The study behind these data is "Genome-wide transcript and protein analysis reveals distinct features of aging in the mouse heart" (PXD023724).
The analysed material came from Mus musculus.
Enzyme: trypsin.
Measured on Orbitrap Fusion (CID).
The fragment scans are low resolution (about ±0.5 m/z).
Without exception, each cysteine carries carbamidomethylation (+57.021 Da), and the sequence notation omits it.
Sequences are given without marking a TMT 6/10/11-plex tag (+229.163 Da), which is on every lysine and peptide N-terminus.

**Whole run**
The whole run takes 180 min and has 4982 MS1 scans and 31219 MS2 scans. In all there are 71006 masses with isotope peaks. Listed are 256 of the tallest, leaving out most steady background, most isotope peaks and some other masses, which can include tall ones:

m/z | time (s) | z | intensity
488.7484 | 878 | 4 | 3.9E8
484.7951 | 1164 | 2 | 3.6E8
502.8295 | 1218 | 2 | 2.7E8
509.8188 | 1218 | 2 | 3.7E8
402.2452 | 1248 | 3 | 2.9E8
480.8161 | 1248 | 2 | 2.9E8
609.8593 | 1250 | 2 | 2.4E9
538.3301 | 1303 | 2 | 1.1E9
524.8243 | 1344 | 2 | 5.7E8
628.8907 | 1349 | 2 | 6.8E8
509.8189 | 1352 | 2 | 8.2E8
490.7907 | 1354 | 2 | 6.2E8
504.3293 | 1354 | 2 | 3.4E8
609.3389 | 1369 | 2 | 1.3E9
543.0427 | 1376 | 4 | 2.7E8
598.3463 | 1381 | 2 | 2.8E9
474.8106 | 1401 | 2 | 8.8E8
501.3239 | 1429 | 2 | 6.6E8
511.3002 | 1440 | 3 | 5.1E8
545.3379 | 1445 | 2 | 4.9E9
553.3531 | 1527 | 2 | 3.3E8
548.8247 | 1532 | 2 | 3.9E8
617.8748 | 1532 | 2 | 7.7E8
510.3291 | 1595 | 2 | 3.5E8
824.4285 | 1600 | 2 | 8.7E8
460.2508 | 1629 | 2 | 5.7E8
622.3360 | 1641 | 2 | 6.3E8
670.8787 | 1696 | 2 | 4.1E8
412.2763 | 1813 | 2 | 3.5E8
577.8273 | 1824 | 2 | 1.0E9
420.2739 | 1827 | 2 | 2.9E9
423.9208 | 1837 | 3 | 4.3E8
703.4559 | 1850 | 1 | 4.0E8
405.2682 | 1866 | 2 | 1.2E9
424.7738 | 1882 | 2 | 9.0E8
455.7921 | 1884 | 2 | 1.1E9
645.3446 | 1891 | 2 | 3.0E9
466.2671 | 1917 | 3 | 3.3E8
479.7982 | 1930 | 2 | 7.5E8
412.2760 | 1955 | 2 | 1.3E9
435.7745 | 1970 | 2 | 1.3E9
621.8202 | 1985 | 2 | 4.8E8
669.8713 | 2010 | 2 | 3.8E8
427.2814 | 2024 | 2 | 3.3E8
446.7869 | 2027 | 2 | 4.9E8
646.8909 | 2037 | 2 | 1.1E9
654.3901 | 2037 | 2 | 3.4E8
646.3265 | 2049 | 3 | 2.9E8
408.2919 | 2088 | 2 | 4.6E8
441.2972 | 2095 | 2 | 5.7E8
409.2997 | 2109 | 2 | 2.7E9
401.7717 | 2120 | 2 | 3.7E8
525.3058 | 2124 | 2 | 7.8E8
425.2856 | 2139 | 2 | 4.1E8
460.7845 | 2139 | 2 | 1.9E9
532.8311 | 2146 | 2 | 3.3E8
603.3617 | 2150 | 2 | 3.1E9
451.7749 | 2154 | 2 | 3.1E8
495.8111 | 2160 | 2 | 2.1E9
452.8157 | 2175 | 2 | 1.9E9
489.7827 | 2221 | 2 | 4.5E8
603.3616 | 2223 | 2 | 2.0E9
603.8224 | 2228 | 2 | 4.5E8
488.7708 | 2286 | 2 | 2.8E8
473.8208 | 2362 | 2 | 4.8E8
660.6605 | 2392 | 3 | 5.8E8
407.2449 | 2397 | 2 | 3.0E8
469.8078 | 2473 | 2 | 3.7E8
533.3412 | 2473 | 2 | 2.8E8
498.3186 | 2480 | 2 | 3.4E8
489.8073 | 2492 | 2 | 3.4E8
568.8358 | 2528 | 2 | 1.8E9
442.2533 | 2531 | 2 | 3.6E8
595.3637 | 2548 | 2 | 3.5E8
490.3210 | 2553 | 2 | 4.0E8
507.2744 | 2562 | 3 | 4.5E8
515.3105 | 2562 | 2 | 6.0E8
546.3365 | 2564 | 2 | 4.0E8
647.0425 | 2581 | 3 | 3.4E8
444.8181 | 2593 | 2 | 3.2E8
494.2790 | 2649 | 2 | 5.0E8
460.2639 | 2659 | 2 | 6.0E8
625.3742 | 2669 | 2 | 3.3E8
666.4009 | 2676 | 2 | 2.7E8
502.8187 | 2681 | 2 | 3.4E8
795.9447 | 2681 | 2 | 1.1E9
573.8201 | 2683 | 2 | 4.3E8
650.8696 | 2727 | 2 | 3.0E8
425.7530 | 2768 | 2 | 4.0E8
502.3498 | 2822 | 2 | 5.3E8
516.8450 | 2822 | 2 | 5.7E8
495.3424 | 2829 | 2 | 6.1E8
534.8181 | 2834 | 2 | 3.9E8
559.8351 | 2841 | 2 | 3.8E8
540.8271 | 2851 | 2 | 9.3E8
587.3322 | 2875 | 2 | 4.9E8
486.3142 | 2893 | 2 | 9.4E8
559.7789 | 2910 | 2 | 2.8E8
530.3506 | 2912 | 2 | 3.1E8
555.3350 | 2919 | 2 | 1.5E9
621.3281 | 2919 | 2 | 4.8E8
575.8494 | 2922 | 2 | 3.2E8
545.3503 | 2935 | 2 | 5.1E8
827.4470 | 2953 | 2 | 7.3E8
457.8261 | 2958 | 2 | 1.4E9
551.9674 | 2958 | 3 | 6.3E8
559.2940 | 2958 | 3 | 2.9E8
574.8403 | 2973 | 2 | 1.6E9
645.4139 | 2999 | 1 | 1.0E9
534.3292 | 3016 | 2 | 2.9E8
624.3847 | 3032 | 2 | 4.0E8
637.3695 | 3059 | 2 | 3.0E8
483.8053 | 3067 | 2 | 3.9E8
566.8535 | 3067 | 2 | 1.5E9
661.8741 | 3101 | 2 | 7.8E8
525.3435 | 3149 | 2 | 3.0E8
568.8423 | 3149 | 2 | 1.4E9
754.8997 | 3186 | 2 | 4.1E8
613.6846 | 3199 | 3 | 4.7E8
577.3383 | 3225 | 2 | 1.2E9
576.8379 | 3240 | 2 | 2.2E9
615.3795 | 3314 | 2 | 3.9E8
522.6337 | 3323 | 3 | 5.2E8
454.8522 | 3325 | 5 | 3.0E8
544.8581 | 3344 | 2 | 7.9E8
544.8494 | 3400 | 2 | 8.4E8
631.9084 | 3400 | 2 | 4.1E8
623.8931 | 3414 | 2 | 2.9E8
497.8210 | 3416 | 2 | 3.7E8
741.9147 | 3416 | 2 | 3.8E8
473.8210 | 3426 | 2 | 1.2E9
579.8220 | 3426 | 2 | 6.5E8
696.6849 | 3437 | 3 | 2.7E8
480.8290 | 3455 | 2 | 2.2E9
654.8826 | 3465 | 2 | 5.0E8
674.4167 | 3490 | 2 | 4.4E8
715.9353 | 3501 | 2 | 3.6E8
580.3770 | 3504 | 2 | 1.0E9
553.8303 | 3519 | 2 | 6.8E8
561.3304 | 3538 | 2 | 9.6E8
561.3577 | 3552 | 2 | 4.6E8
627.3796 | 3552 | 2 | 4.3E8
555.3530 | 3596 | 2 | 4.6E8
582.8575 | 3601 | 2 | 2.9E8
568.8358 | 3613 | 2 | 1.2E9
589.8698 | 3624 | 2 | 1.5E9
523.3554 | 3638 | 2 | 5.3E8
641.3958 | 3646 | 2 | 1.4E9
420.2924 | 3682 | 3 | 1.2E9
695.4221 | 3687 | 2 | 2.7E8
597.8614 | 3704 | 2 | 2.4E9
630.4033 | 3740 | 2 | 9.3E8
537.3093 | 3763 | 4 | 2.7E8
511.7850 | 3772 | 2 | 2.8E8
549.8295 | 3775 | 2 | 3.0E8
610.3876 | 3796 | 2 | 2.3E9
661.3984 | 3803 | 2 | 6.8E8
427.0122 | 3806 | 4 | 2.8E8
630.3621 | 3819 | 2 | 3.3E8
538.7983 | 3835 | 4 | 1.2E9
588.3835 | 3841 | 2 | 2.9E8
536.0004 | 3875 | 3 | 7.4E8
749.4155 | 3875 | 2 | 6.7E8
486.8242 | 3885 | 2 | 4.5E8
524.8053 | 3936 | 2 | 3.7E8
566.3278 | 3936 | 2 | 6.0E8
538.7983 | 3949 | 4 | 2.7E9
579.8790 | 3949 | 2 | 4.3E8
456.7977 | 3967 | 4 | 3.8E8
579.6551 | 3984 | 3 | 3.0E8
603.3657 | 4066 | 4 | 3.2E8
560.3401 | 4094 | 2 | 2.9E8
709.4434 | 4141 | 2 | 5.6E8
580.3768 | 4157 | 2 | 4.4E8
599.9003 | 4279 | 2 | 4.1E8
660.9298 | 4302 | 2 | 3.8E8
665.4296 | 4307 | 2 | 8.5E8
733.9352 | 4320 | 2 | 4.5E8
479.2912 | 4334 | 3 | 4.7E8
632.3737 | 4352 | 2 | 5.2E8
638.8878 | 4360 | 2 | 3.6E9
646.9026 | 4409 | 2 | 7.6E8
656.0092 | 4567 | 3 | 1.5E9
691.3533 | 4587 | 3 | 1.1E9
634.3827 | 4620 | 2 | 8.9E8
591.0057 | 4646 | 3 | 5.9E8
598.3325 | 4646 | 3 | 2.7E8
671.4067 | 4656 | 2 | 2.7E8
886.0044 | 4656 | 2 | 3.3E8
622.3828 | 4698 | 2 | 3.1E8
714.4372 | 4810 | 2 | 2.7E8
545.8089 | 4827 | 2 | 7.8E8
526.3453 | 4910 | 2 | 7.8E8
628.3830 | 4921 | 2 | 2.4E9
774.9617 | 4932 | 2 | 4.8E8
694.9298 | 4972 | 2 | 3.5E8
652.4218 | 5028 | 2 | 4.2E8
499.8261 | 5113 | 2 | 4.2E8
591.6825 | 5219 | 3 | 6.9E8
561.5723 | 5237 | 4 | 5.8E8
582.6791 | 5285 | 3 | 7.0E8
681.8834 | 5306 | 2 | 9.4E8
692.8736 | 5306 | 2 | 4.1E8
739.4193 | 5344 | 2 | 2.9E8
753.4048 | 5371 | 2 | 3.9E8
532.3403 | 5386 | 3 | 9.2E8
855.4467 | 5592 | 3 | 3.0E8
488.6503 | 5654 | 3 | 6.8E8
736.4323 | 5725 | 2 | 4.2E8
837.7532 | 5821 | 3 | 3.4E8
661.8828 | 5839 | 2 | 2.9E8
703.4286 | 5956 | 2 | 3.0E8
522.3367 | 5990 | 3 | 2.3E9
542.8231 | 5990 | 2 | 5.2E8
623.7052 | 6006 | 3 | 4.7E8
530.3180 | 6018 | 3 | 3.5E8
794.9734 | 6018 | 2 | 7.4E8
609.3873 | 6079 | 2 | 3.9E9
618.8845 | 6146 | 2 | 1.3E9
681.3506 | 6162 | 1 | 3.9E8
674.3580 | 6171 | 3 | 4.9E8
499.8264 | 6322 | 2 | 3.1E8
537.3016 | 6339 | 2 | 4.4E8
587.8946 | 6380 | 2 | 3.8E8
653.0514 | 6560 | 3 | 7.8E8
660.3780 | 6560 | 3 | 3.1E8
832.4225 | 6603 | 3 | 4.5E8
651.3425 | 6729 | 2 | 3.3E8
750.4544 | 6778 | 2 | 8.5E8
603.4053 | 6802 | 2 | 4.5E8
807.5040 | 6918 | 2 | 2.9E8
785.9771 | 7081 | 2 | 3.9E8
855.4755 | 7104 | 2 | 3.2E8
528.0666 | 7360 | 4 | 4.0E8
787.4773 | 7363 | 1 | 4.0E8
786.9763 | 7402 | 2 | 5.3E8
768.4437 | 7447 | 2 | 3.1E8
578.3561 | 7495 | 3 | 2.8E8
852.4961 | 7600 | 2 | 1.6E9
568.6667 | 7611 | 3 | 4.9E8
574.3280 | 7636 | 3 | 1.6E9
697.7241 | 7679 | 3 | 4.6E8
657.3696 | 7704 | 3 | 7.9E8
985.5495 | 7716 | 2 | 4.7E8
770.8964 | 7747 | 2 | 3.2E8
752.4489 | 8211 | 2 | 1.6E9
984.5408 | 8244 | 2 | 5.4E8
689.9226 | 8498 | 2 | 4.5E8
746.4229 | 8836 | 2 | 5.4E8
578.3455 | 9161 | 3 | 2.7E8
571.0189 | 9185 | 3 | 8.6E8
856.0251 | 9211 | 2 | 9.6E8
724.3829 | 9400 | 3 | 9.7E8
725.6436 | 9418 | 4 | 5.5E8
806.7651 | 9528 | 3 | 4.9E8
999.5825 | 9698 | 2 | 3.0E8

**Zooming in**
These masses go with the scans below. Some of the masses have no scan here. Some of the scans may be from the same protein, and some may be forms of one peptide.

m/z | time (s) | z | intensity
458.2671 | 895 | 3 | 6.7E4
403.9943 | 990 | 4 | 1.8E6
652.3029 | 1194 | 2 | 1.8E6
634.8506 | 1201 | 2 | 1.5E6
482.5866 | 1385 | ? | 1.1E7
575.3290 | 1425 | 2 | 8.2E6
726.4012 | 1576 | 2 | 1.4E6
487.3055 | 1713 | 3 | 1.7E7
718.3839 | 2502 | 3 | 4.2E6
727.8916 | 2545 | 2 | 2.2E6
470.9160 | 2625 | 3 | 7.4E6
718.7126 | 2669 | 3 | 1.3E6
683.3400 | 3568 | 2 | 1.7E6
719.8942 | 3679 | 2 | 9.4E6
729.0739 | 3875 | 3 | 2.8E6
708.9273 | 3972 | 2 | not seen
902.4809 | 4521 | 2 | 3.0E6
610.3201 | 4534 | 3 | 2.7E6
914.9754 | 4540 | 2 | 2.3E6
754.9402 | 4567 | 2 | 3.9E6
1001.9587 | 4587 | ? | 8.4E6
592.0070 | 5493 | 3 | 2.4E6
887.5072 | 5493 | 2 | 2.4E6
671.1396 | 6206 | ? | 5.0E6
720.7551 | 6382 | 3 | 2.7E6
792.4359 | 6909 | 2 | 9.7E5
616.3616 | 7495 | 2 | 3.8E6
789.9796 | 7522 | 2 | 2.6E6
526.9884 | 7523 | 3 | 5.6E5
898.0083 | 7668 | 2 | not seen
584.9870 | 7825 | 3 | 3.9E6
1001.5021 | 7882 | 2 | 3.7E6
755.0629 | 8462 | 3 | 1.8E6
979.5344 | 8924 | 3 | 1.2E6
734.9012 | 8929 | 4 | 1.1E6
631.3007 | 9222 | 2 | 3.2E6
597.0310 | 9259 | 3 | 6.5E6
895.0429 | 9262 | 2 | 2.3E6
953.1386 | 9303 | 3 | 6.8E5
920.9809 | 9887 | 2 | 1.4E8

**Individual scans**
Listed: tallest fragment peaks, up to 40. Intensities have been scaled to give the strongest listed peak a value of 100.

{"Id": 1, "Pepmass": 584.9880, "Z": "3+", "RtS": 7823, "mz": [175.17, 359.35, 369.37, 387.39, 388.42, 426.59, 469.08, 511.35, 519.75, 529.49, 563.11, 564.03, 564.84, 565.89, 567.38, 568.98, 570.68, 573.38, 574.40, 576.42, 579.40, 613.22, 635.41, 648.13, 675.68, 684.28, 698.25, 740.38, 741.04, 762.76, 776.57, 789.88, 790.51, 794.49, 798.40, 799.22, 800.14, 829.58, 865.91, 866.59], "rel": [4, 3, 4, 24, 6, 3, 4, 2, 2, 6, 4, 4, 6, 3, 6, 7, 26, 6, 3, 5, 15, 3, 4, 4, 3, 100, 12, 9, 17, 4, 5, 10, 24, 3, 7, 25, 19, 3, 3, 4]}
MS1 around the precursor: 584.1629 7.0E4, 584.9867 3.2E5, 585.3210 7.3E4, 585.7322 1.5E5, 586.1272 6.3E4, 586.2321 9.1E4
Annotated peaks: y1 = 175.17, y3 = 387.39, y12++ = 698.25, b1 = 359.35, b3 = 529.49, b5 = 829.58, b10++ = 684.28, b11++ = 740.38, b12++ = 789.88, y3-H2O = 369.37, parent-H2O+++ = 579.40, y3 isotope = 388.42
Proposed sequence: EVAWNLTSVDLVR with a sodium ion in place of a proton (+21.982 Da) (unlocalised)
Match confidence: high
Next best: none close

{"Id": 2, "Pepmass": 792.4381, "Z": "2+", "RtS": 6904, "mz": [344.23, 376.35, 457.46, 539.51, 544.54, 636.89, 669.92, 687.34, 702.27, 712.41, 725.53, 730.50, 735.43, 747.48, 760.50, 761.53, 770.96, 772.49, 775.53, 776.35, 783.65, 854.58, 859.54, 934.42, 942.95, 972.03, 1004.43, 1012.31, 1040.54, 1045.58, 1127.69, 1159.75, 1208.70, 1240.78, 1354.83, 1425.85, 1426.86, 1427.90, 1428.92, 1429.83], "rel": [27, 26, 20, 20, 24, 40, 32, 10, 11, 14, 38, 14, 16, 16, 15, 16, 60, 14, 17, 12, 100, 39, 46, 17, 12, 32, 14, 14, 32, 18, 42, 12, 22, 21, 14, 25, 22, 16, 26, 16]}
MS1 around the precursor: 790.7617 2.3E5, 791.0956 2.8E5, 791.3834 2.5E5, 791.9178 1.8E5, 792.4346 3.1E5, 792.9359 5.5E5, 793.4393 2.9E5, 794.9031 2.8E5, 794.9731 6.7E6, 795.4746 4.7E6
Annotated peaks: y1 = 376.35, y2 = 539.51, y3 = 725.53, y4 = 854.58, y5 = 1040.54, y6 = 1127.69, y7 = 1240.78, b1 = 344.23, b2 = 457.46, b3 = 544.54, b4 = 730.50, b5 = 859.54, b6 = 1045.58, b7 = 1208.70, b4-H2O = 712.41, parent-H2O++ = 783.65
Proposed sequence: NLSWEWYK
Match confidence: very high
Next best: none close

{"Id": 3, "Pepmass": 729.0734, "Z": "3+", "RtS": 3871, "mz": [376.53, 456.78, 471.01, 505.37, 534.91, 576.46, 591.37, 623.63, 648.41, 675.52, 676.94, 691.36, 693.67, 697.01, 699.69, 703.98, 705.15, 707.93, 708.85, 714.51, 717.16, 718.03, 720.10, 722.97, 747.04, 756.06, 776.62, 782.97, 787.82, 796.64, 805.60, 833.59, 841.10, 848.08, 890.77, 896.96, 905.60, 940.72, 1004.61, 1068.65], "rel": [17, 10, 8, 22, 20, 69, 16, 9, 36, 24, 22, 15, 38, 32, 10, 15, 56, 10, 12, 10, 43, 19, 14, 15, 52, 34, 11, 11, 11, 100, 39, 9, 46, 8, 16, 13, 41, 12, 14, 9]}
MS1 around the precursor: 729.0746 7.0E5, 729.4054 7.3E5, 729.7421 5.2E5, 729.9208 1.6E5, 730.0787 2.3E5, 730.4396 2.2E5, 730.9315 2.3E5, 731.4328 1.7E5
Annotated peaks: y2 = 505.37, y3 = 576.46, y4 = 675.52, y5 = 776.62, y6 = 833.59, y8 = 1004.61, y10++ = 623.63, b6 = 940.72, b6++ = 471.01, b7 = 1068.65, b7++ = 534.91, b8++ = 591.37, b9++ = 648.41, b10++ = 676.94, b12++ = 756.06, b13++ = 805.60, b14++ = 841.10, b15++ = 905.60, b12-H2O++ = 747.04, b13-H2O++ = 796.64
Proposed sequence: AHIM[Oxidation]EIQLNGGTVAEK
Match confidence: very high
Next best: none close

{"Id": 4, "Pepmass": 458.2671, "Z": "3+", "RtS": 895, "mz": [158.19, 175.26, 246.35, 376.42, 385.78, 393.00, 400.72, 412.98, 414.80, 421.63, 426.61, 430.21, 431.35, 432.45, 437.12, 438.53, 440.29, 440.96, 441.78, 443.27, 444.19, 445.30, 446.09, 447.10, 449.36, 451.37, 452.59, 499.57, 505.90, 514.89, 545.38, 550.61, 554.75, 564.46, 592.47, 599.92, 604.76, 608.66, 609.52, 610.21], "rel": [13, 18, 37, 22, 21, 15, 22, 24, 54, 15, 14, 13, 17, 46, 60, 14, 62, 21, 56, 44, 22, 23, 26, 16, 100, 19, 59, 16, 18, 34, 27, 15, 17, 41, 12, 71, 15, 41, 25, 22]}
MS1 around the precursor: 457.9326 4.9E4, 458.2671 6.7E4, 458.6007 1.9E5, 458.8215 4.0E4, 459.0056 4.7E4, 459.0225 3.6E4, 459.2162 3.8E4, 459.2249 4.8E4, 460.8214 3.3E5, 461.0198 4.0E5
Annotated peaks: y1 = 175.26, y2 = 246.35, y4 = 432.45, y5 = 545.38, y8++ = 430.21, b5++ = 414.80, b7++ = 514.89, b8++ = 564.46, b9++ = 599.92, y1-NH3 = 158.19, parent-H2O+++ = 452.59
Proposed sequence: RQGQELSVAR
Match confidence: very high
Next best: none close

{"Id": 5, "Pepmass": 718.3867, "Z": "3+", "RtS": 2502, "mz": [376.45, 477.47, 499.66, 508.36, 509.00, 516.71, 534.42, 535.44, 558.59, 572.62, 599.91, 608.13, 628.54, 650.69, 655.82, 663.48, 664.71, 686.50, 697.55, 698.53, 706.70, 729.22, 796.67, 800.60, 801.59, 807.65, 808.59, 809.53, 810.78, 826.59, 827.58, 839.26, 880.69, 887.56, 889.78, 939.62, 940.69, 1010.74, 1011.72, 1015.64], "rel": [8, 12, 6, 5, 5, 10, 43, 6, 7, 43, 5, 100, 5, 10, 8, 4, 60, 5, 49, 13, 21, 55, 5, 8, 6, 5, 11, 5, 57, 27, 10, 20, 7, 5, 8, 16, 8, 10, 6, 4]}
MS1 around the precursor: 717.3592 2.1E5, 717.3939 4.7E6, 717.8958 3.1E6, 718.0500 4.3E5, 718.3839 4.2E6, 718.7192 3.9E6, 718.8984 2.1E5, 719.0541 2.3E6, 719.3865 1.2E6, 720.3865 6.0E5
Annotated peaks: y1 = 376.45, y2 = 477.47, y3 = 534.42, y4 = 697.55, y5 = 826.59, y6 = 939.62, y7 = 1010.74, b4 = 663.48, b5 = 800.60, b6 = 887.56, b7 = 1015.64, b7++ = 508.36, b8++ = 572.62, b9++ = 608.13, b10++ = 664.71, b11++ = 729.22, b12++ = 810.78, b13++ = 839.26, y5-H2O = 808.59, b14-H2O++ = 880.69, y3 isotope = 535.44, y4 isotope = 698.53, y5 isotope = 827.58, y6 isotope = 940.69, y7 isotope = 1011.72
Proposed sequence: QGTFHSQQALEYGTK
Match confidence: very high
Next best: none close

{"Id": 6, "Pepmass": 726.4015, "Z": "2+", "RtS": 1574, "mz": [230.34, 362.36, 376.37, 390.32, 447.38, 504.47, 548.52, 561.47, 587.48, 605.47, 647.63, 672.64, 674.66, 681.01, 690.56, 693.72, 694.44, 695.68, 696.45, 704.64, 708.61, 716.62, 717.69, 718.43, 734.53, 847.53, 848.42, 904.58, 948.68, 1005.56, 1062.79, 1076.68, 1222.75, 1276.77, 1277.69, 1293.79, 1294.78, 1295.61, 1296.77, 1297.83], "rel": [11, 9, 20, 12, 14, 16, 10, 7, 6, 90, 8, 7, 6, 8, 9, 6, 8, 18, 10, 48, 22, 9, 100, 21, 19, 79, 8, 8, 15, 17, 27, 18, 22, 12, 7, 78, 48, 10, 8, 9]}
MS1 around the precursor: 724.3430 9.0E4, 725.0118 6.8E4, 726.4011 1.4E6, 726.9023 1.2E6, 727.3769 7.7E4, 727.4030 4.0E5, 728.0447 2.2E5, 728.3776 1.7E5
Annotated peaks: y1 = 376.37, y2 = 447.38, y3 = 548.52, y4 = 605.47, y5 = 734.53, y7 = 948.68, y8 = 1062.79, b1 = 390.32, b2 = 504.47, b4 = 718.43, b6 = 904.58, b7 = 1005.56, b8 = 1076.68, y5-H2O = 716.62, a1 = 362.36, y6 or b5 = 847.53, parent-H2O++ = 717.69
Proposed sequence: CNTIEGTAK
Match confidence: very high
Next best: none close

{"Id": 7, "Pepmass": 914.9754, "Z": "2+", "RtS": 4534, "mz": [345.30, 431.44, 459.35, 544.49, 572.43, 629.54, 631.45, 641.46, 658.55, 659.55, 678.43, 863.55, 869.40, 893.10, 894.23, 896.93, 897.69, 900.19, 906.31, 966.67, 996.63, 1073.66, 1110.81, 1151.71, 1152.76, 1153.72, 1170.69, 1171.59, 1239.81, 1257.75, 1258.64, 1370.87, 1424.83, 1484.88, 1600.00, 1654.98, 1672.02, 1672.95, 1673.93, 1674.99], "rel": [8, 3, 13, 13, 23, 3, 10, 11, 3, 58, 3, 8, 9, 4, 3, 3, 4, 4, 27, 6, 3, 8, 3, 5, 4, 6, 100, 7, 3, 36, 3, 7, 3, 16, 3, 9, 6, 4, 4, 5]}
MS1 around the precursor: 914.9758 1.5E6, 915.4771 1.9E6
Annotated peaks: y5 = 678.43, y7 = 863.55, y9 = 1073.66, y10 = 1170.69, y11 = 1257.75, y11++ = 629.54, y12 = 1370.87, y13 = 1484.88, b1 = 345.30, b2 = 459.35, b3 = 572.43, b4 = 659.55, b7 = 966.67, b9 = 1151.71, b11 = 1424.83, b13 = 1654.98, y10-NH3 = 1153.72, y11-H2O = 1239.81, b4-H2O = 641.46, a2 = 431.44, a3 = 544.49, a4 = 631.45, parent-H2O++ = 906.31, y10 isotope = 1171.59, y11 isotope = 1258.64
Proposed sequence: DNLSPPLGQCLTER
Match confidence: very high
Next best: none close

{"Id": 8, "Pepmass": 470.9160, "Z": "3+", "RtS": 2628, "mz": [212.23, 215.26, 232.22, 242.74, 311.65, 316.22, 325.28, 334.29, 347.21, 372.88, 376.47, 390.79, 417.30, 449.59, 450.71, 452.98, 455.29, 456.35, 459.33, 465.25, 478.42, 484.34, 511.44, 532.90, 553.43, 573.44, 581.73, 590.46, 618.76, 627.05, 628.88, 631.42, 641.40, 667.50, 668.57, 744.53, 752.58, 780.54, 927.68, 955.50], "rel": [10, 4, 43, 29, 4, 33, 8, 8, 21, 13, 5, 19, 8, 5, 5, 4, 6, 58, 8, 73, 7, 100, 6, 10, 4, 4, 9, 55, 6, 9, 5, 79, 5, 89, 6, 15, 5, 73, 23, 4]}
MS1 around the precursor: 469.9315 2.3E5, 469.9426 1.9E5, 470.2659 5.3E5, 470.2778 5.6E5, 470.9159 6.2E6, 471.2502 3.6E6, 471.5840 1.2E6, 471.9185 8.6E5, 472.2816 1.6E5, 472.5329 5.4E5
Annotated peaks: y2 = 232.22, y3 = 347.21, y4 = 484.34, y4++ = 242.74, y5 = 631.42, y5++ = 316.22, y6 = 744.53, y6++ = 372.88, y8 = 955.50, y8++ = 478.42, b2 = 456.35, b3 = 553.43, b4 = 667.50, b4++ = 334.29, b5 = 780.54, b5++ = 390.79, b6 = 927.68, b7++ = 532.90, b8++ = 590.46, y2-NH3 = 215.26, b6-H2O++ = 455.29, b8-H2O++ or b8-NH3++ = 581.73, parent-H2O+++ = 465.25, b4 isotope = 668.57
Proposed sequence: PEPNLFHDGR
Match confidence: very high
Next best: none close

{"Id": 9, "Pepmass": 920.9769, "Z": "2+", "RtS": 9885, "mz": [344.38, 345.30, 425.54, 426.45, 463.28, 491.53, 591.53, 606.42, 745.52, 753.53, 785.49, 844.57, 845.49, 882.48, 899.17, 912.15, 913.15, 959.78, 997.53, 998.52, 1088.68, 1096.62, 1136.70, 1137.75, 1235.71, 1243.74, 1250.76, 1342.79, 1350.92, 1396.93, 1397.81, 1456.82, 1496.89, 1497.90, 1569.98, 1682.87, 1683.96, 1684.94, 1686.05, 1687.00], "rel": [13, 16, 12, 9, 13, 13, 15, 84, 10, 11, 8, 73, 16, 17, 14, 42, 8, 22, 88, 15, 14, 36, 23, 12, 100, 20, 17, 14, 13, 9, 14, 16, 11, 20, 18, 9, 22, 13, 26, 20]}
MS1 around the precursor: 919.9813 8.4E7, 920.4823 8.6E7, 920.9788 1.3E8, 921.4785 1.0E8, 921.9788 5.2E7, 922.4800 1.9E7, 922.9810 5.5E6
Annotated peaks: y6 = 745.52, y7 = 844.57, y8 = 959.78, y9 = 1088.68, y10 = 1235.71, y11 = 1350.92, y12 = 1497.90, b1 = 344.38, b2 = 491.53, b3 = 606.42, b4 = 753.53, b5 = 882.48, b6 = 997.53, b7 = 1096.62, b8 = 1243.74, b9 = 1342.79, b10 = 1456.82, b11 = 1569.98, a2 = 463.28, parent-H2O++ = 912.15, y7 isotope = 845.49, b6 isotope = 998.52
Proposed sequence: NFDFEDVFVNIPR
Match confidence: very high
Next best: none close

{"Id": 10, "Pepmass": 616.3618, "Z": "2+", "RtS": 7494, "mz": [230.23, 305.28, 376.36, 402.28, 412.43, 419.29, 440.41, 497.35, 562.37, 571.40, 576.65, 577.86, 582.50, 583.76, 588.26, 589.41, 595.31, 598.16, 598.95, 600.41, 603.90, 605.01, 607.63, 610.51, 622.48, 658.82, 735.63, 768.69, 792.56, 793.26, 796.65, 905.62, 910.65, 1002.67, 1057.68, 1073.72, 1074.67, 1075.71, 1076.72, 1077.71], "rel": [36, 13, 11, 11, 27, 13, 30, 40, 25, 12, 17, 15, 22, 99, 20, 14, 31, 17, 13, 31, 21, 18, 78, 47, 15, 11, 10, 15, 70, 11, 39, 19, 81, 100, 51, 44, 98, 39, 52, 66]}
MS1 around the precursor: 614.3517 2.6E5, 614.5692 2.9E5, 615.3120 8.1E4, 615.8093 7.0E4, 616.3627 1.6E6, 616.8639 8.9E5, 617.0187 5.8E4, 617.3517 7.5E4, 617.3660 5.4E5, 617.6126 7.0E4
Annotated peaks: y4 = 622.48, y5 = 735.63, y6 = 792.56, y7 = 905.62, b2 = 440.41, b3 = 497.35, b4 = 610.51, b5 = 796.65, b6 = 910.65, b7 = 1057.68, y2-NH3 = 305.28, y3-NH3 = 419.29, a2 = 412.43, a4 = 582.50, parent-H2O++ = 607.63
Proposed sequence: PIGLWNFR
Match confidence: very high
Next best: none close

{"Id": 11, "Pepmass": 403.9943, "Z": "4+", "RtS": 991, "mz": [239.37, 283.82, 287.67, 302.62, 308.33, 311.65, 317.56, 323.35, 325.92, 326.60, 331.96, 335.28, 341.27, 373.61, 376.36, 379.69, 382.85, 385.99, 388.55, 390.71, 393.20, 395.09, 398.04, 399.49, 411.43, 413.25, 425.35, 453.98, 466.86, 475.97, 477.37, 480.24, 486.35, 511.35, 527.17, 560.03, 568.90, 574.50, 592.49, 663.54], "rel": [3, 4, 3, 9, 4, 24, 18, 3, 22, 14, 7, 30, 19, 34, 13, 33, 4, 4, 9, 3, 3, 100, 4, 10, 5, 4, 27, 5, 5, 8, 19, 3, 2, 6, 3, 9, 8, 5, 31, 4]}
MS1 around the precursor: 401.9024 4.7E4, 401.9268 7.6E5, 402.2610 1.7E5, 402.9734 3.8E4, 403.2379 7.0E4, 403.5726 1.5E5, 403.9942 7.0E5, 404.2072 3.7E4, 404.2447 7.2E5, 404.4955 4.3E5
Annotated peaks: y1 = 376.36, y2 = 477.37, y3 = 592.49, y4 = 663.54, y5++ = 382.85, b6++ = 425.35, b7++ = 475.97, b8++ = 511.35, b9++ = 568.90, b9+++ = 379.69, b9-H2O++ = 560.03
Proposed sequence: IRGGVHTADTK
Match confidence: moderate
Next best: none close

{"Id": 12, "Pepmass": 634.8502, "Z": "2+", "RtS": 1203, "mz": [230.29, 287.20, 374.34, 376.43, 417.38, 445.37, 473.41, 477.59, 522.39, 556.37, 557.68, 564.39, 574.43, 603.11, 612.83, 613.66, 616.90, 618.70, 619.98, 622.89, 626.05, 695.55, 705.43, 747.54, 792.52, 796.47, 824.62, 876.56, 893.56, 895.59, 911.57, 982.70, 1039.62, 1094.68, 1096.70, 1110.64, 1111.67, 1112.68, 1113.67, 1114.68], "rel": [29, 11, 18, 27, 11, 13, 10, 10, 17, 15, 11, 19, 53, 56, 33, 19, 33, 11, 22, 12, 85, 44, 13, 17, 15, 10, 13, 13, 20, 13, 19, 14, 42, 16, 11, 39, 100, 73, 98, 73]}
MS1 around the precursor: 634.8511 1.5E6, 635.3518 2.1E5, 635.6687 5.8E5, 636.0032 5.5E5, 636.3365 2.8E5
Annotated peaks: y1 = 376.43, y2 = 477.59, y3 = 564.39, y4 = 695.55, y5 = 824.62, y6 = 895.59, y7 = 982.70, b1 = 287.20, b2 = 374.34, b3 = 445.37, b4 = 574.43, b5 = 705.43, b6 = 792.52, b7 = 893.56, b4-H2O = 556.37, a3 = 417.38, parent-H2O++ = 626.05
Proposed sequence: GSAEMSTK
Match confidence: very high
Next best: none close

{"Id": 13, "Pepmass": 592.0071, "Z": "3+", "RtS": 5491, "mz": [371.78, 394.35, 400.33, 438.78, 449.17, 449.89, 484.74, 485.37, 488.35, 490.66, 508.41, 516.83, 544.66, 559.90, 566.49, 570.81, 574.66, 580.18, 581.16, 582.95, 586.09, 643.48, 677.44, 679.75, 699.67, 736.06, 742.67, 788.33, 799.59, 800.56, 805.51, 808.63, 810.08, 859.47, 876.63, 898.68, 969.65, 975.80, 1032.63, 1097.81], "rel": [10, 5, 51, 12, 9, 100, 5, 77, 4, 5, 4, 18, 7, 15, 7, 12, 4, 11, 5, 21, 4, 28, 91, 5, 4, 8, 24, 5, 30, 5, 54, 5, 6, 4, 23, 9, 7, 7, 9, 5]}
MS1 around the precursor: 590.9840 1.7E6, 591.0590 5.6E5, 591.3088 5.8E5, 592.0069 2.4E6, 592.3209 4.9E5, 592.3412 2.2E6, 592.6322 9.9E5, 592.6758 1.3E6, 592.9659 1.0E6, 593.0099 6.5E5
Annotated peaks: y5 = 677.44, y6 = 805.51, y7 = 876.63, y7++ = 438.78, y8++ = 488.35, y9 = 1032.63, y9++ = 516.83, y10++ = 566.49, b5 = 643.48, b6 = 742.67, b6++ = 371.78, b7 = 799.59, b7++ = 400.33, b8 = 898.68, b8++ = 449.89, b9 = 969.65, b9++ = 485.37, b10 = 1097.81, b13++ = 736.06
Proposed sequence: ATAAVVGVAQPYLER
Match confidence: very high
Next best: none close

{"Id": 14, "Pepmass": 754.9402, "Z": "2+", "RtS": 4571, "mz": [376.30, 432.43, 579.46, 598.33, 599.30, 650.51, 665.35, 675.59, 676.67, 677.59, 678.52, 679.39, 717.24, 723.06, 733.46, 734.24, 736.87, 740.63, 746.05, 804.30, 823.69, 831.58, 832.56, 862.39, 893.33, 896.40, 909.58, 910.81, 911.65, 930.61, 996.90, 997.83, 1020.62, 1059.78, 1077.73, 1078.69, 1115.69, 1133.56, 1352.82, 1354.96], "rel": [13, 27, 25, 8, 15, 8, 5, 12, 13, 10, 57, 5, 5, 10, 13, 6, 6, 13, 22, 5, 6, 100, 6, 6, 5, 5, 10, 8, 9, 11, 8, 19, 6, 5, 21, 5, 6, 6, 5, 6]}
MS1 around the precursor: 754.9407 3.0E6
Annotated peaks: y1 = 376.30, y6 = 831.58, y7 = 930.61, y8 = 1077.73, b2 = 432.43, b3 = 579.46, b4 = 678.52, b6 = 862.39, b8 = 1020.62, b9 = 1133.56, y8-H2O = 1059.78, b9-H2O = 1115.69, a4 = 650.51, parent-H2O++ = 746.05, b4 isotope = 679.39, y6 isotope = 832.56, y8 isotope = 1078.69
Proposed sequence: SDFVPSASIK
Match confidence: very high
Next best: none close

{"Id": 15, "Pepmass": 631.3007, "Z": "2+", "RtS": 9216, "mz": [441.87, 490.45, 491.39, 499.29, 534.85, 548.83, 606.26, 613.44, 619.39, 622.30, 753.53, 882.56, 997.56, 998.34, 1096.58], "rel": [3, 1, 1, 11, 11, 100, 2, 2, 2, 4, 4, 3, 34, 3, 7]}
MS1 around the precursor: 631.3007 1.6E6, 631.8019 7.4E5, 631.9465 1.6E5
Compared with scan 9, the neutral mass is about 579.35 Da lighter. Recurring here: scan 9's b4, b5, b6 and b7.
Annotated peaks: b4 = 753.53, b5 = 882.56, b6 = 997.56, b7 = 1096.58, parent-H2O++ = 622.30
Proposed sequence: NFDFEDVF
Match confidence: very high
Next best: none close

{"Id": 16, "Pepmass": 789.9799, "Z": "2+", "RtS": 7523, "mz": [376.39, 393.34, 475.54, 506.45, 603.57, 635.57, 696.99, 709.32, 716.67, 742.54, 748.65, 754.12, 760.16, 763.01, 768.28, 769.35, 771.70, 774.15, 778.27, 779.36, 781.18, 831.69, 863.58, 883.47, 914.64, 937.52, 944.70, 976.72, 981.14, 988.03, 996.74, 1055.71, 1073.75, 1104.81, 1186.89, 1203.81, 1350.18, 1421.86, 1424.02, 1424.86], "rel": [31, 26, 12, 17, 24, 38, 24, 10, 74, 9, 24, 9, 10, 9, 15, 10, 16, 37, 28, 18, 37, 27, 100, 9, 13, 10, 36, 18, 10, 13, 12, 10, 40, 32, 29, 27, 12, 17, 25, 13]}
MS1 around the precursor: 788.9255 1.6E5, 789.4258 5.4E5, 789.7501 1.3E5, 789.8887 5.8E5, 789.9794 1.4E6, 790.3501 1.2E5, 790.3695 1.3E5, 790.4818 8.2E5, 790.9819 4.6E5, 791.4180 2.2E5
Annotated peaks: y1 = 376.39, y2 = 475.54, y3 = 603.57, y4 = 716.67, y5 = 831.69, y6 = 944.70, y7 = 1073.75, y8 = 1186.89, b1 = 393.34, b2 = 506.45, b3 = 635.57, b4 = 748.65, b5 = 863.58, b6 = 976.72, b7 = 1104.81, b8 = 1203.81, y7-H2O = 1055.71, parent-H2O++ = 781.18
Proposed sequence: YLELDIQVK
Match confidence: very high
Next best: none close

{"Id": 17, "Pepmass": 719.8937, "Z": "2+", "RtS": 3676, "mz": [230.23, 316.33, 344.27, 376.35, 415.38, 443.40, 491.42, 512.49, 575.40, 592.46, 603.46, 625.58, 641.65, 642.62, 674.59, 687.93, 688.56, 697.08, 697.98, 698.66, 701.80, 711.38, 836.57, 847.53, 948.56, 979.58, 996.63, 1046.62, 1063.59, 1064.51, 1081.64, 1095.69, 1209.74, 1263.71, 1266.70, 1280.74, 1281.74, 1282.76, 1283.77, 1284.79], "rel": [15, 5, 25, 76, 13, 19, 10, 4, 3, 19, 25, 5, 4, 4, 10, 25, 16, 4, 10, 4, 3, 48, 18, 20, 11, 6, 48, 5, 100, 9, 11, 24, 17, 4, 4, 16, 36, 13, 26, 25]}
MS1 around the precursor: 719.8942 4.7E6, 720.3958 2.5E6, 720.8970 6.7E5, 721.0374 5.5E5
Annotated peaks: y1 = 376.35, y2 = 491.42, y3 = 592.46, y5 = 836.57, y6 = 996.63, y7 = 1095.69, b1 = 344.27, b2 = 443.40, b3 = 603.46, b5 = 847.53, b6 = 948.56, b7 = 1063.59, y6-NH3 = 979.58, b4-H2O = 698.66, b7-NH3 = 1046.62, a1 = 316.33, a2 = 415.38, parent-H2O++ = 711.38, b7 isotope = 1064.51
Proposed sequence: NVCLMTDK
Match confidence: very high
Next best: none close

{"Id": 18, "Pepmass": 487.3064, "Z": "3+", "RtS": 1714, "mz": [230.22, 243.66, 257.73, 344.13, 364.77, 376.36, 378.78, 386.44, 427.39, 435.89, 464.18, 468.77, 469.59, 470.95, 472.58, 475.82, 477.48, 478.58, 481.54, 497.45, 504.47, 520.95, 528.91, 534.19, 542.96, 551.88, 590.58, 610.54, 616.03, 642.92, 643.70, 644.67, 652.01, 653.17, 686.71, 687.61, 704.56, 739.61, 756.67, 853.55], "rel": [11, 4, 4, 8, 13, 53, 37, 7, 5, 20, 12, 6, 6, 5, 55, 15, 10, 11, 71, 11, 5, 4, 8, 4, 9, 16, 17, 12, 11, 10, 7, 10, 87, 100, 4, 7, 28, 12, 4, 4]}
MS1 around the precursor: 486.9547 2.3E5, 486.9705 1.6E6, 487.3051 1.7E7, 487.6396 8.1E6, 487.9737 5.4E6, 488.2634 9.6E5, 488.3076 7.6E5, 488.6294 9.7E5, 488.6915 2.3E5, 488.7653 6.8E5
Annotated peaks: y1 = 376.36, y3 = 590.58, y4 = 704.56, b1 = 386.44, b2++ = 257.73, b4 = 756.67, b4++ = 378.78, b5++ = 435.89, b7++ = 542.96, y4-NH3 = 687.61, y7-H2O++ = 528.91, b2-NH3 = 497.45, b3-NH3 = 610.54, b5-NH3 = 853.55, b6-H2O++ = 477.48, parent-H2O+++ = 481.54
Proposed sequence: RQIENTLK
Match confidence: high
Next best: none close

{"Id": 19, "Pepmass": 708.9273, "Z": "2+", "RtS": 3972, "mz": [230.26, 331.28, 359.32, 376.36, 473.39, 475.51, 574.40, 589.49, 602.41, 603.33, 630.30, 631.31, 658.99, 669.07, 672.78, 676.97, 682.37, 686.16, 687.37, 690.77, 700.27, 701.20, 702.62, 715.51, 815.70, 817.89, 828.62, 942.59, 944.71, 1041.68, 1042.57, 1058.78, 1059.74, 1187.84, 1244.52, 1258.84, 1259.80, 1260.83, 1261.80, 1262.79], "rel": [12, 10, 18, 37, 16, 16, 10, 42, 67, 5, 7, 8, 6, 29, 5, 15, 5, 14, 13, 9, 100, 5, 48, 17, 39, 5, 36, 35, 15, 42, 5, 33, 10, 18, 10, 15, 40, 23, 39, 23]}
Annotated peaks: y1 = 376.36, y2 = 475.51, y3 = 589.49, y4 = 702.62, y5 = 815.70, y6 = 944.71, y7 = 1058.78, b1 = 359.32, b2 = 473.39, b3 = 602.41, b4 = 715.51, b5 = 828.62, b6 = 942.59, b7 = 1041.68, a1 = 331.28, a3 = 574.40, parent-H2O++ = 700.27, b3 isotope = 603.33, b7 isotope = 1042.57, y7 isotope = 1059.74
Proposed sequence: ENEILNVK
Match confidence: very high
Next best: none close

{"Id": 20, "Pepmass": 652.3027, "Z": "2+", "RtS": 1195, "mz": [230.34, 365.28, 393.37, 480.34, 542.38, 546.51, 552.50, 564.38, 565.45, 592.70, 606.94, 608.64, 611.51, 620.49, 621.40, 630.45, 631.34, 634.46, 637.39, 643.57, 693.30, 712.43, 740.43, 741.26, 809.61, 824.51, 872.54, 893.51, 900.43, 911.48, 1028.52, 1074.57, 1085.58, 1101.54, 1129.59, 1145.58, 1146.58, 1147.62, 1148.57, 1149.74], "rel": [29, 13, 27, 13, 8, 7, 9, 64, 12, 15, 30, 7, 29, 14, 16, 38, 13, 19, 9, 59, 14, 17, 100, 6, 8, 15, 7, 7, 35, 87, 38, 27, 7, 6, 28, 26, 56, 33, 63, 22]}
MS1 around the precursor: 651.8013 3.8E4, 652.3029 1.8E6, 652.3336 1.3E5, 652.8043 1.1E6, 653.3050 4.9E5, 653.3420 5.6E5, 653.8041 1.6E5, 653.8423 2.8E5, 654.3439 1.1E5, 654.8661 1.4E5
Annotated peaks: y4 = 564.38, y5 = 693.30, y6 = 824.51, y7 = 911.48, b1 = 393.37, b2 = 480.34, b3 = 611.51, b4 = 740.43, b5 = 900.43, b6 = 1028.52, b7 = 1129.59, y4-H2O = 546.51, y7-H2O = 893.51, a1 = 365.28, a4 = 712.43, a5 = 872.54, a7 = 1101.54, parent-H2O++ = 643.57, y4 isotope = 565.45, b4 isotope = 741.26
Proposed sequence: YSMECQTR
Match confidence: very high
Next best: none close

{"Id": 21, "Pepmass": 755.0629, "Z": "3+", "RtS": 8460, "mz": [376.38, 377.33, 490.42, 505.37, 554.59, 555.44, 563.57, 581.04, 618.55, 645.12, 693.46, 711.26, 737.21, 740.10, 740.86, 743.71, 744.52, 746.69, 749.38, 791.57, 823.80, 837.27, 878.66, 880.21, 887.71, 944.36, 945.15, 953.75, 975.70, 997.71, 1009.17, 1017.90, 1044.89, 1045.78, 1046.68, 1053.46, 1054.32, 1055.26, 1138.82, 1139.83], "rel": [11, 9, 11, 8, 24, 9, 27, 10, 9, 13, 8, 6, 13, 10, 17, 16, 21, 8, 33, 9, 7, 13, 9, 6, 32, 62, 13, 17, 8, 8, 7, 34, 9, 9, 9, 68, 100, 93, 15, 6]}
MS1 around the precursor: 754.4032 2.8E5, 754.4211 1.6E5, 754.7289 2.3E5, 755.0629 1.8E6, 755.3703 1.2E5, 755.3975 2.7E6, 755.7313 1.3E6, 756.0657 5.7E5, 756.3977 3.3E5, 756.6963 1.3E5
Annotated peaks: y1 = 376.38, y2 = 505.37, y3 = 618.55, y6 = 975.70, y10++ = 737.21, y12++ = 837.27, y13++ = 887.71, b2 = 490.42, b5 = 791.57, b8++ = 581.04, b9++ = 645.12, b12++ = 823.80, b13++ = 880.21, y9++ or b10++ = 693.46, y5 or b6 = 878.66, y14++ or b14++ = 944.36
Proposed sequence: FLTTVSMEQPEMLEK and a sodium ion in place of a proton (+21.982 Da), position not fixed by the fragments
Match confidence: high
Next best: none close

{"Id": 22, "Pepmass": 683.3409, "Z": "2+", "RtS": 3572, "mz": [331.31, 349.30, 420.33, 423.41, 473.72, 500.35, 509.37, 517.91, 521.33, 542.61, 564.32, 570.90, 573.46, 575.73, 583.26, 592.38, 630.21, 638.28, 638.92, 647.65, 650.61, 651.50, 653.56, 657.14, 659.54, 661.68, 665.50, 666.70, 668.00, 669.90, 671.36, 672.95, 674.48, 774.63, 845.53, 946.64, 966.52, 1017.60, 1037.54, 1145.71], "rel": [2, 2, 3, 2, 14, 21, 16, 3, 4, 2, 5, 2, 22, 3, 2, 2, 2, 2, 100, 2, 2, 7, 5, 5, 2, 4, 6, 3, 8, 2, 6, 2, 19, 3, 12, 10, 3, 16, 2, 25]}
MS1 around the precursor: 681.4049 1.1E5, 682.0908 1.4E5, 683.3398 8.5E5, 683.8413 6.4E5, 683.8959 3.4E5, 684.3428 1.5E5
Annotated peaks: no assignments
Proposed sequence: unidentified

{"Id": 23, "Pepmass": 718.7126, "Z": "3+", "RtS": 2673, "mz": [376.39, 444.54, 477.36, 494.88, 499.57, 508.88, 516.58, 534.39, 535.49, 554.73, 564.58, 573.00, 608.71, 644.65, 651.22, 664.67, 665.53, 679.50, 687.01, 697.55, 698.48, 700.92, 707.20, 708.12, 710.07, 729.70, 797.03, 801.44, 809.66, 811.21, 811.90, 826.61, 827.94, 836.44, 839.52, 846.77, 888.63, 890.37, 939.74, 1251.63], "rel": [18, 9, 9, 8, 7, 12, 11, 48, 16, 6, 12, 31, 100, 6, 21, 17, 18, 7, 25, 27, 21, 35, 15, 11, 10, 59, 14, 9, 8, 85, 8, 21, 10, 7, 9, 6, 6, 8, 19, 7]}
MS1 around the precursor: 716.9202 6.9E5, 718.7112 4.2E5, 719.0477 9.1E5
Against scan 5, this peptide measures about 0.98 Da heavier. The peaks in common include scan 5's b12++, b13++, y1, y2, y3, y4, y5 and y6.
Annotated peaks: y1 = 376.39, y2 = 477.36, y3 = 534.39, y4 = 697.55, y5 = 826.61, y6 = 939.74, b4 = 664.67, b5 = 801.44, b6 = 888.63, b7++ = 508.88, b8++ = 573.00, b9++ = 608.71, b11++ = 729.70, b12++ = 811.21, b13++ = 839.52, y3-H2O = 516.58, y4-H2O = 679.50, y5-NH3 = 809.66, b3-H2O = 499.57, y3 isotope = 535.49
Proposed sequence: Q[Deamidated]GTFHSQQALEYGTK
Match confidence: high
Next best: none close

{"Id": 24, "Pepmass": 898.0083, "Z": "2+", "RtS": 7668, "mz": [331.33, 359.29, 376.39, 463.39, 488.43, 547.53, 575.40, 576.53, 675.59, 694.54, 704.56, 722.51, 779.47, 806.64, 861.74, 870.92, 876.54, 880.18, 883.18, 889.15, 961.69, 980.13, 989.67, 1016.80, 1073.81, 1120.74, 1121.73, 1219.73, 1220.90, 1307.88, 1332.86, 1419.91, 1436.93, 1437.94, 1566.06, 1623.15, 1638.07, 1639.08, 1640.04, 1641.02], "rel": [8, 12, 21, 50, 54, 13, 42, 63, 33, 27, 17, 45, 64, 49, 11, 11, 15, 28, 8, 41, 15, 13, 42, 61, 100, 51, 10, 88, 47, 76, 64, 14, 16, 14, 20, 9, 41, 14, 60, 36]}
Annotated peaks: y1 = 376.39, y2 = 463.39, y3 = 576.53, y4 = 675.59, y5 = 806.64, y7 = 1016.80, y8 = 1073.81, y9 = 1220.90, y10 = 1307.88, y11 = 1436.93, b1 = 359.29, b2 = 488.43, b3 = 575.40, b4 = 722.51, b5 = 779.47, b6 = 876.54, b7 = 989.67, b8 = 1120.74, b9 = 1219.73, b10 = 1332.86, b11 = 1419.91, b4-H2O = 704.56, a1 = 331.33, a3 = 547.53, a4 = 694.54, a7 = 961.69, parent-H2O++ = 889.15, b8 isotope = 1121.73, y11 isotope = 1437.94
Proposed sequence: EESFGPIMVISK
Match confidence: very high
Next best: none close

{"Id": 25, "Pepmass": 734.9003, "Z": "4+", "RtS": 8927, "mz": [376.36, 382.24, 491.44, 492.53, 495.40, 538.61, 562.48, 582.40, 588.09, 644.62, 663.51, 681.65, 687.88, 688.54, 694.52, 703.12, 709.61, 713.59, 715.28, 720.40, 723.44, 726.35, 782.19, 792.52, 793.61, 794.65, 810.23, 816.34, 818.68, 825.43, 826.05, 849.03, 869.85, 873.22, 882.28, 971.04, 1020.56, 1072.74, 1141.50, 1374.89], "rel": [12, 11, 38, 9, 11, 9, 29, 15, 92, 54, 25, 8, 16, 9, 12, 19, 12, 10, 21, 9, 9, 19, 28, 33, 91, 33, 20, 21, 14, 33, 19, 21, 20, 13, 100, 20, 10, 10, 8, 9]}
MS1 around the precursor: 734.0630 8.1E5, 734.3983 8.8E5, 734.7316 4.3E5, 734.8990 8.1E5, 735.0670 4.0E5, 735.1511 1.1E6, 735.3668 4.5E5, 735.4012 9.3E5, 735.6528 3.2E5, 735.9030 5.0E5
Annotated peaks: y1 = 376.36, y2 = 491.44, y3 = 562.48, y4 = 663.51, y10++ = 582.40, y14++ = 782.19, y15++ = 825.43, y16++ = 882.28, y20++ = 1072.74, b4 = 694.52, b5 = 793.61, b9++ = 588.09, b10++ = 644.62, b11 = 1374.89, y16-H2O++ = 873.22, y2 isotope = 492.53, b5 isotope = 794.65
Proposed sequence: FFVAVPGQVISPQSSSGGADLTADK
Match confidence: high
Next best: none close

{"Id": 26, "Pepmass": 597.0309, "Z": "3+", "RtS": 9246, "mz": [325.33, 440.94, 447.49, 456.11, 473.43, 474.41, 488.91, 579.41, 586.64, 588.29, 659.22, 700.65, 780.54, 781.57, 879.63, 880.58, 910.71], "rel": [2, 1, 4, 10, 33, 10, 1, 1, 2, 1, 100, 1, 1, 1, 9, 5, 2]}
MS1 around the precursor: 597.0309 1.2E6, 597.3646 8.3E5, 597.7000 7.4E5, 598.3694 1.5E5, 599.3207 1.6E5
Annotated peaks: y2 = 473.43, y3 = 586.64, y6 = 910.71, y6++ = 456.11, b4 = 780.54, b5 = 879.63, b9++ = 659.22, y2 isotope = 474.41, b5 isotope = 880.58
Proposed sequence: QFFQVPLNIPK
Match confidence: very high
Next best: none close

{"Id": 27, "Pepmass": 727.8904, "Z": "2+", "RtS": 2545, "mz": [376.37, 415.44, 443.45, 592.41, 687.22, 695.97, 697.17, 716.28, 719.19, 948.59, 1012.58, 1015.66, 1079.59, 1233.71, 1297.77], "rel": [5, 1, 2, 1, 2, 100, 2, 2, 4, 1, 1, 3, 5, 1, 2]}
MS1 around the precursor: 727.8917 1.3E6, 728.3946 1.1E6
Relative to scan 17, this peptide measures about 15.99 Da heavier. The peaks in common include scan 17's y1 and y3. Shifted by that mass: scan 17's b7 to 1079.59, y6 to 1012.58.
Annotated peaks: y1 = 376.37, y3 = 592.41, y6 = 1012.58, b7 = 1079.59, a2 = 415.44, parent-H2O++ = 719.19
Proposed sequence: NVCLM[Oxidation]TDK
Match confidence: high
Next best: none close

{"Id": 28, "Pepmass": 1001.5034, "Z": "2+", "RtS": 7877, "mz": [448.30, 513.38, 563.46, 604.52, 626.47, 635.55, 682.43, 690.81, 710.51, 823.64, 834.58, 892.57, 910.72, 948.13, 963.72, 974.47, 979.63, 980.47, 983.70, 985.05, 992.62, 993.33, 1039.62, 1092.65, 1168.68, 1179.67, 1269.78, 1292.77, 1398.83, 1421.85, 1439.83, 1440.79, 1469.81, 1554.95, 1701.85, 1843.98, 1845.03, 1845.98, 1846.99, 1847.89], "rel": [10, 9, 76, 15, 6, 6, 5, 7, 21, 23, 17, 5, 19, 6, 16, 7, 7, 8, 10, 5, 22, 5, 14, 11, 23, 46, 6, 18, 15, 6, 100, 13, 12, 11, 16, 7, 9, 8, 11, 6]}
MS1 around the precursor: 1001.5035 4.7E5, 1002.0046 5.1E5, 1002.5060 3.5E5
Annotated peaks: y6 = 604.52, y8 = 834.58, y9 = 963.72, y10 = 1092.65, y11 = 1179.67, y12 = 1292.77, y13 = 1439.83, y14 = 1554.95, y15 = 1701.85, b2 = 448.30, b3 = 563.46, b4 = 710.51, b5 = 823.64, b6 = 910.72, b7 = 1039.62, b8 = 1168.68, b9 = 1269.78, b10 = 1398.83, b11 = 1469.81, y13-H2O = 1421.85, b6-H2O = 892.57, a4 = 682.43, parent-H2O++ = 992.62, parent-NH3++ = 993.33, y13 isotope = 1440.79
Proposed sequence: AFDFLSEETEASLASR
Match confidence: very high
Next best: none close

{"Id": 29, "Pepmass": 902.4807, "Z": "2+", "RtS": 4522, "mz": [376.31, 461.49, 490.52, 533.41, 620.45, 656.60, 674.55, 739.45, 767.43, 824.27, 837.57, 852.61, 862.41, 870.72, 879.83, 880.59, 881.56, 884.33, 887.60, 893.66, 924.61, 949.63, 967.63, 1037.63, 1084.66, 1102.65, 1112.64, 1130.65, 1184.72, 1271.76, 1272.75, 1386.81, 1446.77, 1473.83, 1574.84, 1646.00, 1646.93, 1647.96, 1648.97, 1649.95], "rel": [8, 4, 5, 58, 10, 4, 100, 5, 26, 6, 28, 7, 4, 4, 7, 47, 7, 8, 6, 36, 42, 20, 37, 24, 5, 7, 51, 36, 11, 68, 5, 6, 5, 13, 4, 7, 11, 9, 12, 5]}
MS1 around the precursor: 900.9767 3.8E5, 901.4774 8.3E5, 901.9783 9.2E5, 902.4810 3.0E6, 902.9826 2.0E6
Annotated peaks: y1 = 376.31, y2 = 490.52, y4 = 674.55, y5 = 837.57, y6 = 924.61, y7 = 1037.63, y8 = 1184.72, y9 = 1271.76, y10 = 1386.81, y11 = 1473.83, b3 = 533.41, b4 = 620.45, b5 = 767.43, b6 = 880.59, b7 = 967.63, b8 = 1130.65, y4-H2O = 656.60, b6-H2O = 862.41, b7-H2O = 949.63, b8-H2O = 1112.64, a5 = 739.45, a6 = 852.61, a8 = 1102.65, parent-H2O++ = 893.66, b6 isotope = 881.56, y9 isotope = 1272.75
Proposed sequence: TSDSFLSYPSNK
Match confidence: very high
Next best: none close

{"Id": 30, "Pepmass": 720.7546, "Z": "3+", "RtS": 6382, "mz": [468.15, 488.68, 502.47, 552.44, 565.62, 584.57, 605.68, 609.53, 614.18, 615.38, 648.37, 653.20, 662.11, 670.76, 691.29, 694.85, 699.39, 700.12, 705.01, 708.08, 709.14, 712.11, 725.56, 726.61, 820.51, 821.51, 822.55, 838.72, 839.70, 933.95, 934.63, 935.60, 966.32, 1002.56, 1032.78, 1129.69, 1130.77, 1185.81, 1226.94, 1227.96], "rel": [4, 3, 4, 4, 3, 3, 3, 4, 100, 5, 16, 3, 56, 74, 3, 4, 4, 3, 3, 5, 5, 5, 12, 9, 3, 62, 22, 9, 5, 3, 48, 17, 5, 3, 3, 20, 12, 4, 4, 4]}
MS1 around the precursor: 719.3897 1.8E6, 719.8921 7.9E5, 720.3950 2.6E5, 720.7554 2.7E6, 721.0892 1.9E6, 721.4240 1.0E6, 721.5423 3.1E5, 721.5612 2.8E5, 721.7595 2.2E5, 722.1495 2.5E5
Annotated peaks: y6 = 725.56, y7 = 838.72, y9 = 1032.78, y10 = 1129.69, y10++ = 565.62, y11 = 1226.94, y11++ = 614.18, y12++ = 670.76, b4 = 552.44, b5 = 609.53, b7 = 821.51, b8 = 934.63, b11 = 1185.81, b12++ = 662.11, b11-H2O++ = 584.57, b7 isotope = 822.55, y7 isotope = 839.70, b8 isotope = 935.60, y10 isotope = 1130.77
Proposed sequence: PGPAGPDLPPGHIPIQVIR
Match confidence: very high
Next best: none close

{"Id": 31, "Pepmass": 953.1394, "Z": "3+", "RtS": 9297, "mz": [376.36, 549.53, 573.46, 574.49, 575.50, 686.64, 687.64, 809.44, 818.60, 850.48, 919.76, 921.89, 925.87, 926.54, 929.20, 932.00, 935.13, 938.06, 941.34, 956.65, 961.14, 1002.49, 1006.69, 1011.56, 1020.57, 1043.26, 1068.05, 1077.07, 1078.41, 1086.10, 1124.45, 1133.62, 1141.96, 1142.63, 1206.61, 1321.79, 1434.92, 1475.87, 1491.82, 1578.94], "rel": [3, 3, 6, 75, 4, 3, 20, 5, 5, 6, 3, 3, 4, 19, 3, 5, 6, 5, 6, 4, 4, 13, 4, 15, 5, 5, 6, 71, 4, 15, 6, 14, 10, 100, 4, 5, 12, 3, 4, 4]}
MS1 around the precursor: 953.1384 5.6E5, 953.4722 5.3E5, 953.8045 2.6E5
Annotated peaks: y1 = 376.36, y3 = 574.49, y4 = 687.64, y6 = 919.76, y7 = 1006.69, b3 = 549.53, b6 = 956.65, b8 = 1206.61, b9 = 1321.79, b10 = 1434.92, b11 = 1491.82, b12 = 1578.94, b15++ = 926.54, b17++ = 1020.57, b18++ = 1086.10, b19++ = 1142.63, b16-H2O++ = 961.14, b17-H2O++ = 1011.56, b18-H2O++ = 1077.07, b19-H2O++ = 1133.62, y3 isotope = 575.50
Proposed sequence: N[Deamidated]GFPYFSYDLGSGDTSTMIPTK
Match confidence: high
Next best: none close

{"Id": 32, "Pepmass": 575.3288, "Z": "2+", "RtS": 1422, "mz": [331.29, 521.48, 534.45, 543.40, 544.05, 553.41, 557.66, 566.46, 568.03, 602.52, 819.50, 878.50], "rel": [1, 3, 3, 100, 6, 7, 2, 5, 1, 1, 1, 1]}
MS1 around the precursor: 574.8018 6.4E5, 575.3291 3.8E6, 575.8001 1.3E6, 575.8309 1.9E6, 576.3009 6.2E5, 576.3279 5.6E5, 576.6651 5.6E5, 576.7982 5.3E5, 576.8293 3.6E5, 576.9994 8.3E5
Annotated peaks: b1 = 331.29, b6 = 878.50, parent-H2O++ = 566.46
Proposed sequence: TTVVM[Oxidation]TPR
Match confidence: high
Next best: none close

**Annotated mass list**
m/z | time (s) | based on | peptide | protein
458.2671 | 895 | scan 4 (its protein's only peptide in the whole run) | RQGQELSVAR | Ubxn1 (rests on one peptide)
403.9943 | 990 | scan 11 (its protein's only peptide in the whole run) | IRGGVHTADTK (uncertain) | RtcA, if the peptide is right (rests on one peptide)
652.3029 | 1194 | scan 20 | YSMECQTR | Ccdc141
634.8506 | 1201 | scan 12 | GSAEMSTK | Ccdc141
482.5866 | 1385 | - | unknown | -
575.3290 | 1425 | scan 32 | TTVVM[Oxidation]TPR | F2
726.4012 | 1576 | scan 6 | CNTIEGTAK | Dnm1l
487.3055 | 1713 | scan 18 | RQIENTLK | Lama2
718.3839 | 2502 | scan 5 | QGTFHSQQALEYGTK | Suclg1
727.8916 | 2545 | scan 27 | NVCLM[Oxidation]TDK | Adhfe1
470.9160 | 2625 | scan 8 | PEPNLFHDGR | Lama2
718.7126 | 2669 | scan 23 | Q[Deamidated]GTFHSQQALEYGTK | Suclg1
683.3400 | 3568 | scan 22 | unknown | -
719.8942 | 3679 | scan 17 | NVCLMTDK | Adhfe1
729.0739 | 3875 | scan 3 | AHIM[Oxidation]EIQLNGGTVAEK | Rpl3l
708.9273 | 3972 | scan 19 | ENEILNVK | Ccdc141
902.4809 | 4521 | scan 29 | TSDSFLSYPSNK | Ccdc141
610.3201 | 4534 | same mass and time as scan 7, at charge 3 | DNLSPPLGQCLTER | F2
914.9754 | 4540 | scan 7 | DNLSPPLGQCLTER | F2
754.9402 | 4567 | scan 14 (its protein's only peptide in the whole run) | SDFVPSASIK | Vps13d (rests on one peptide)
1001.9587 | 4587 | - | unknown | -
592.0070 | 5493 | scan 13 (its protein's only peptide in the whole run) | ATAAVVGVAQPYLER | Cilp2 (rests on one peptide)
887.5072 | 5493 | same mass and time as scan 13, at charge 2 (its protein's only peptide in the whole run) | ATAAVVGVAQPYLER | Cilp2 (rests on one peptide)
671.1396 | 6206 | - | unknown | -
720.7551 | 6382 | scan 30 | PGPAGPDLPPGHIPIQVIR | Bag3
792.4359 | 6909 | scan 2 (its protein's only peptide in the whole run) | NLSWEWYK | Vps13a (rests on one peptide)
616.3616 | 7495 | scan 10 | PIGLWNFR | Lama2
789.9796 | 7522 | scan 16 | YLELDIQVK | Ccdc141
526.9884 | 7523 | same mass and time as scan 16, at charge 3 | YLELDIQVK | Ccdc141
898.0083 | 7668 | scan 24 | EESFGPIMVISK | Aldh1l2
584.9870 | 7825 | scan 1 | EVAWNLTSVDLVR with a sodium ion in place of a proton (+21.982 Da) (unlocalised) | Acox1
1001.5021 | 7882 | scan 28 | AFDFLSEETEASLASR | Spag9
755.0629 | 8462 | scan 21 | FLTTVSMEQPEMLEK + a sodium ion in place of a proton (+21.982 Da) (site open) | Gstk1
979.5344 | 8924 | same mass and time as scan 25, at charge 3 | FFVAVPGQVISPQSSSGGADLTADK | Spag9
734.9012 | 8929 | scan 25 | FFVAVPGQVISPQSSSGGADLTADK | Spag9
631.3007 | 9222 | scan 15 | NFDFEDVF | Ndufa9
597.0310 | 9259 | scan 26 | QFFQVPLNIPK | Gstk1
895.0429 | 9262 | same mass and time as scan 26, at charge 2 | QFFQVPLNIPK | Gstk1
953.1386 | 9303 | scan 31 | N[Deamidated]GFPYFSYDLGSGDTSTMIPTK | Lama2
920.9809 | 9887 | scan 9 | NFDFEDVFVNIPR | Ndufa9

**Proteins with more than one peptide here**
- Scans 7 and 32: 2 peptides of Prothrombin (F2, P19221). These scans cover residues 193-200 and 206-219 of its 618 residues.
- Scans 8, 10, 18 and 31: 4 peptides of Laminin subunit alpha-2 (Lama2, Q60675). These scans cover residues 1822-1829, 2308-2315, 2609-2618 and 2816-2837 of its 3118 residues.
- Scans 9 and 15: 2 peptides of NADH dehydrogenase [ubiquinone] 1 alpha subcomplex subunit 9, mitochondrial (Ndufa9, Q9DC69). These scans cover residues 138-150 of its 377 residues.
- Scans 12, 16, 19, 20 and 29: 5 peptides of Coiled-coil domain-containing protein 141 (Ccdc141, E9Q8Q6). These scans cover residues 501-509, 636-643, 968-979, 1038-1045 and 1306-1313 of its 1531 residues.
- Scans 21 and 26: 2 peptides of Glutathione S-transferase kappa 1 (Gstk1, Q9DCM2). These scans cover residues 75-85 and 102-116 of its 226 residues.
- Scans 25 and 28: 2 peptides of C-Jun-amino-terminal kinase-interacting protein 4 (Spag9, Q58A65). These scans cover residues 606-621 and 1228-1252 of its 1321 residues.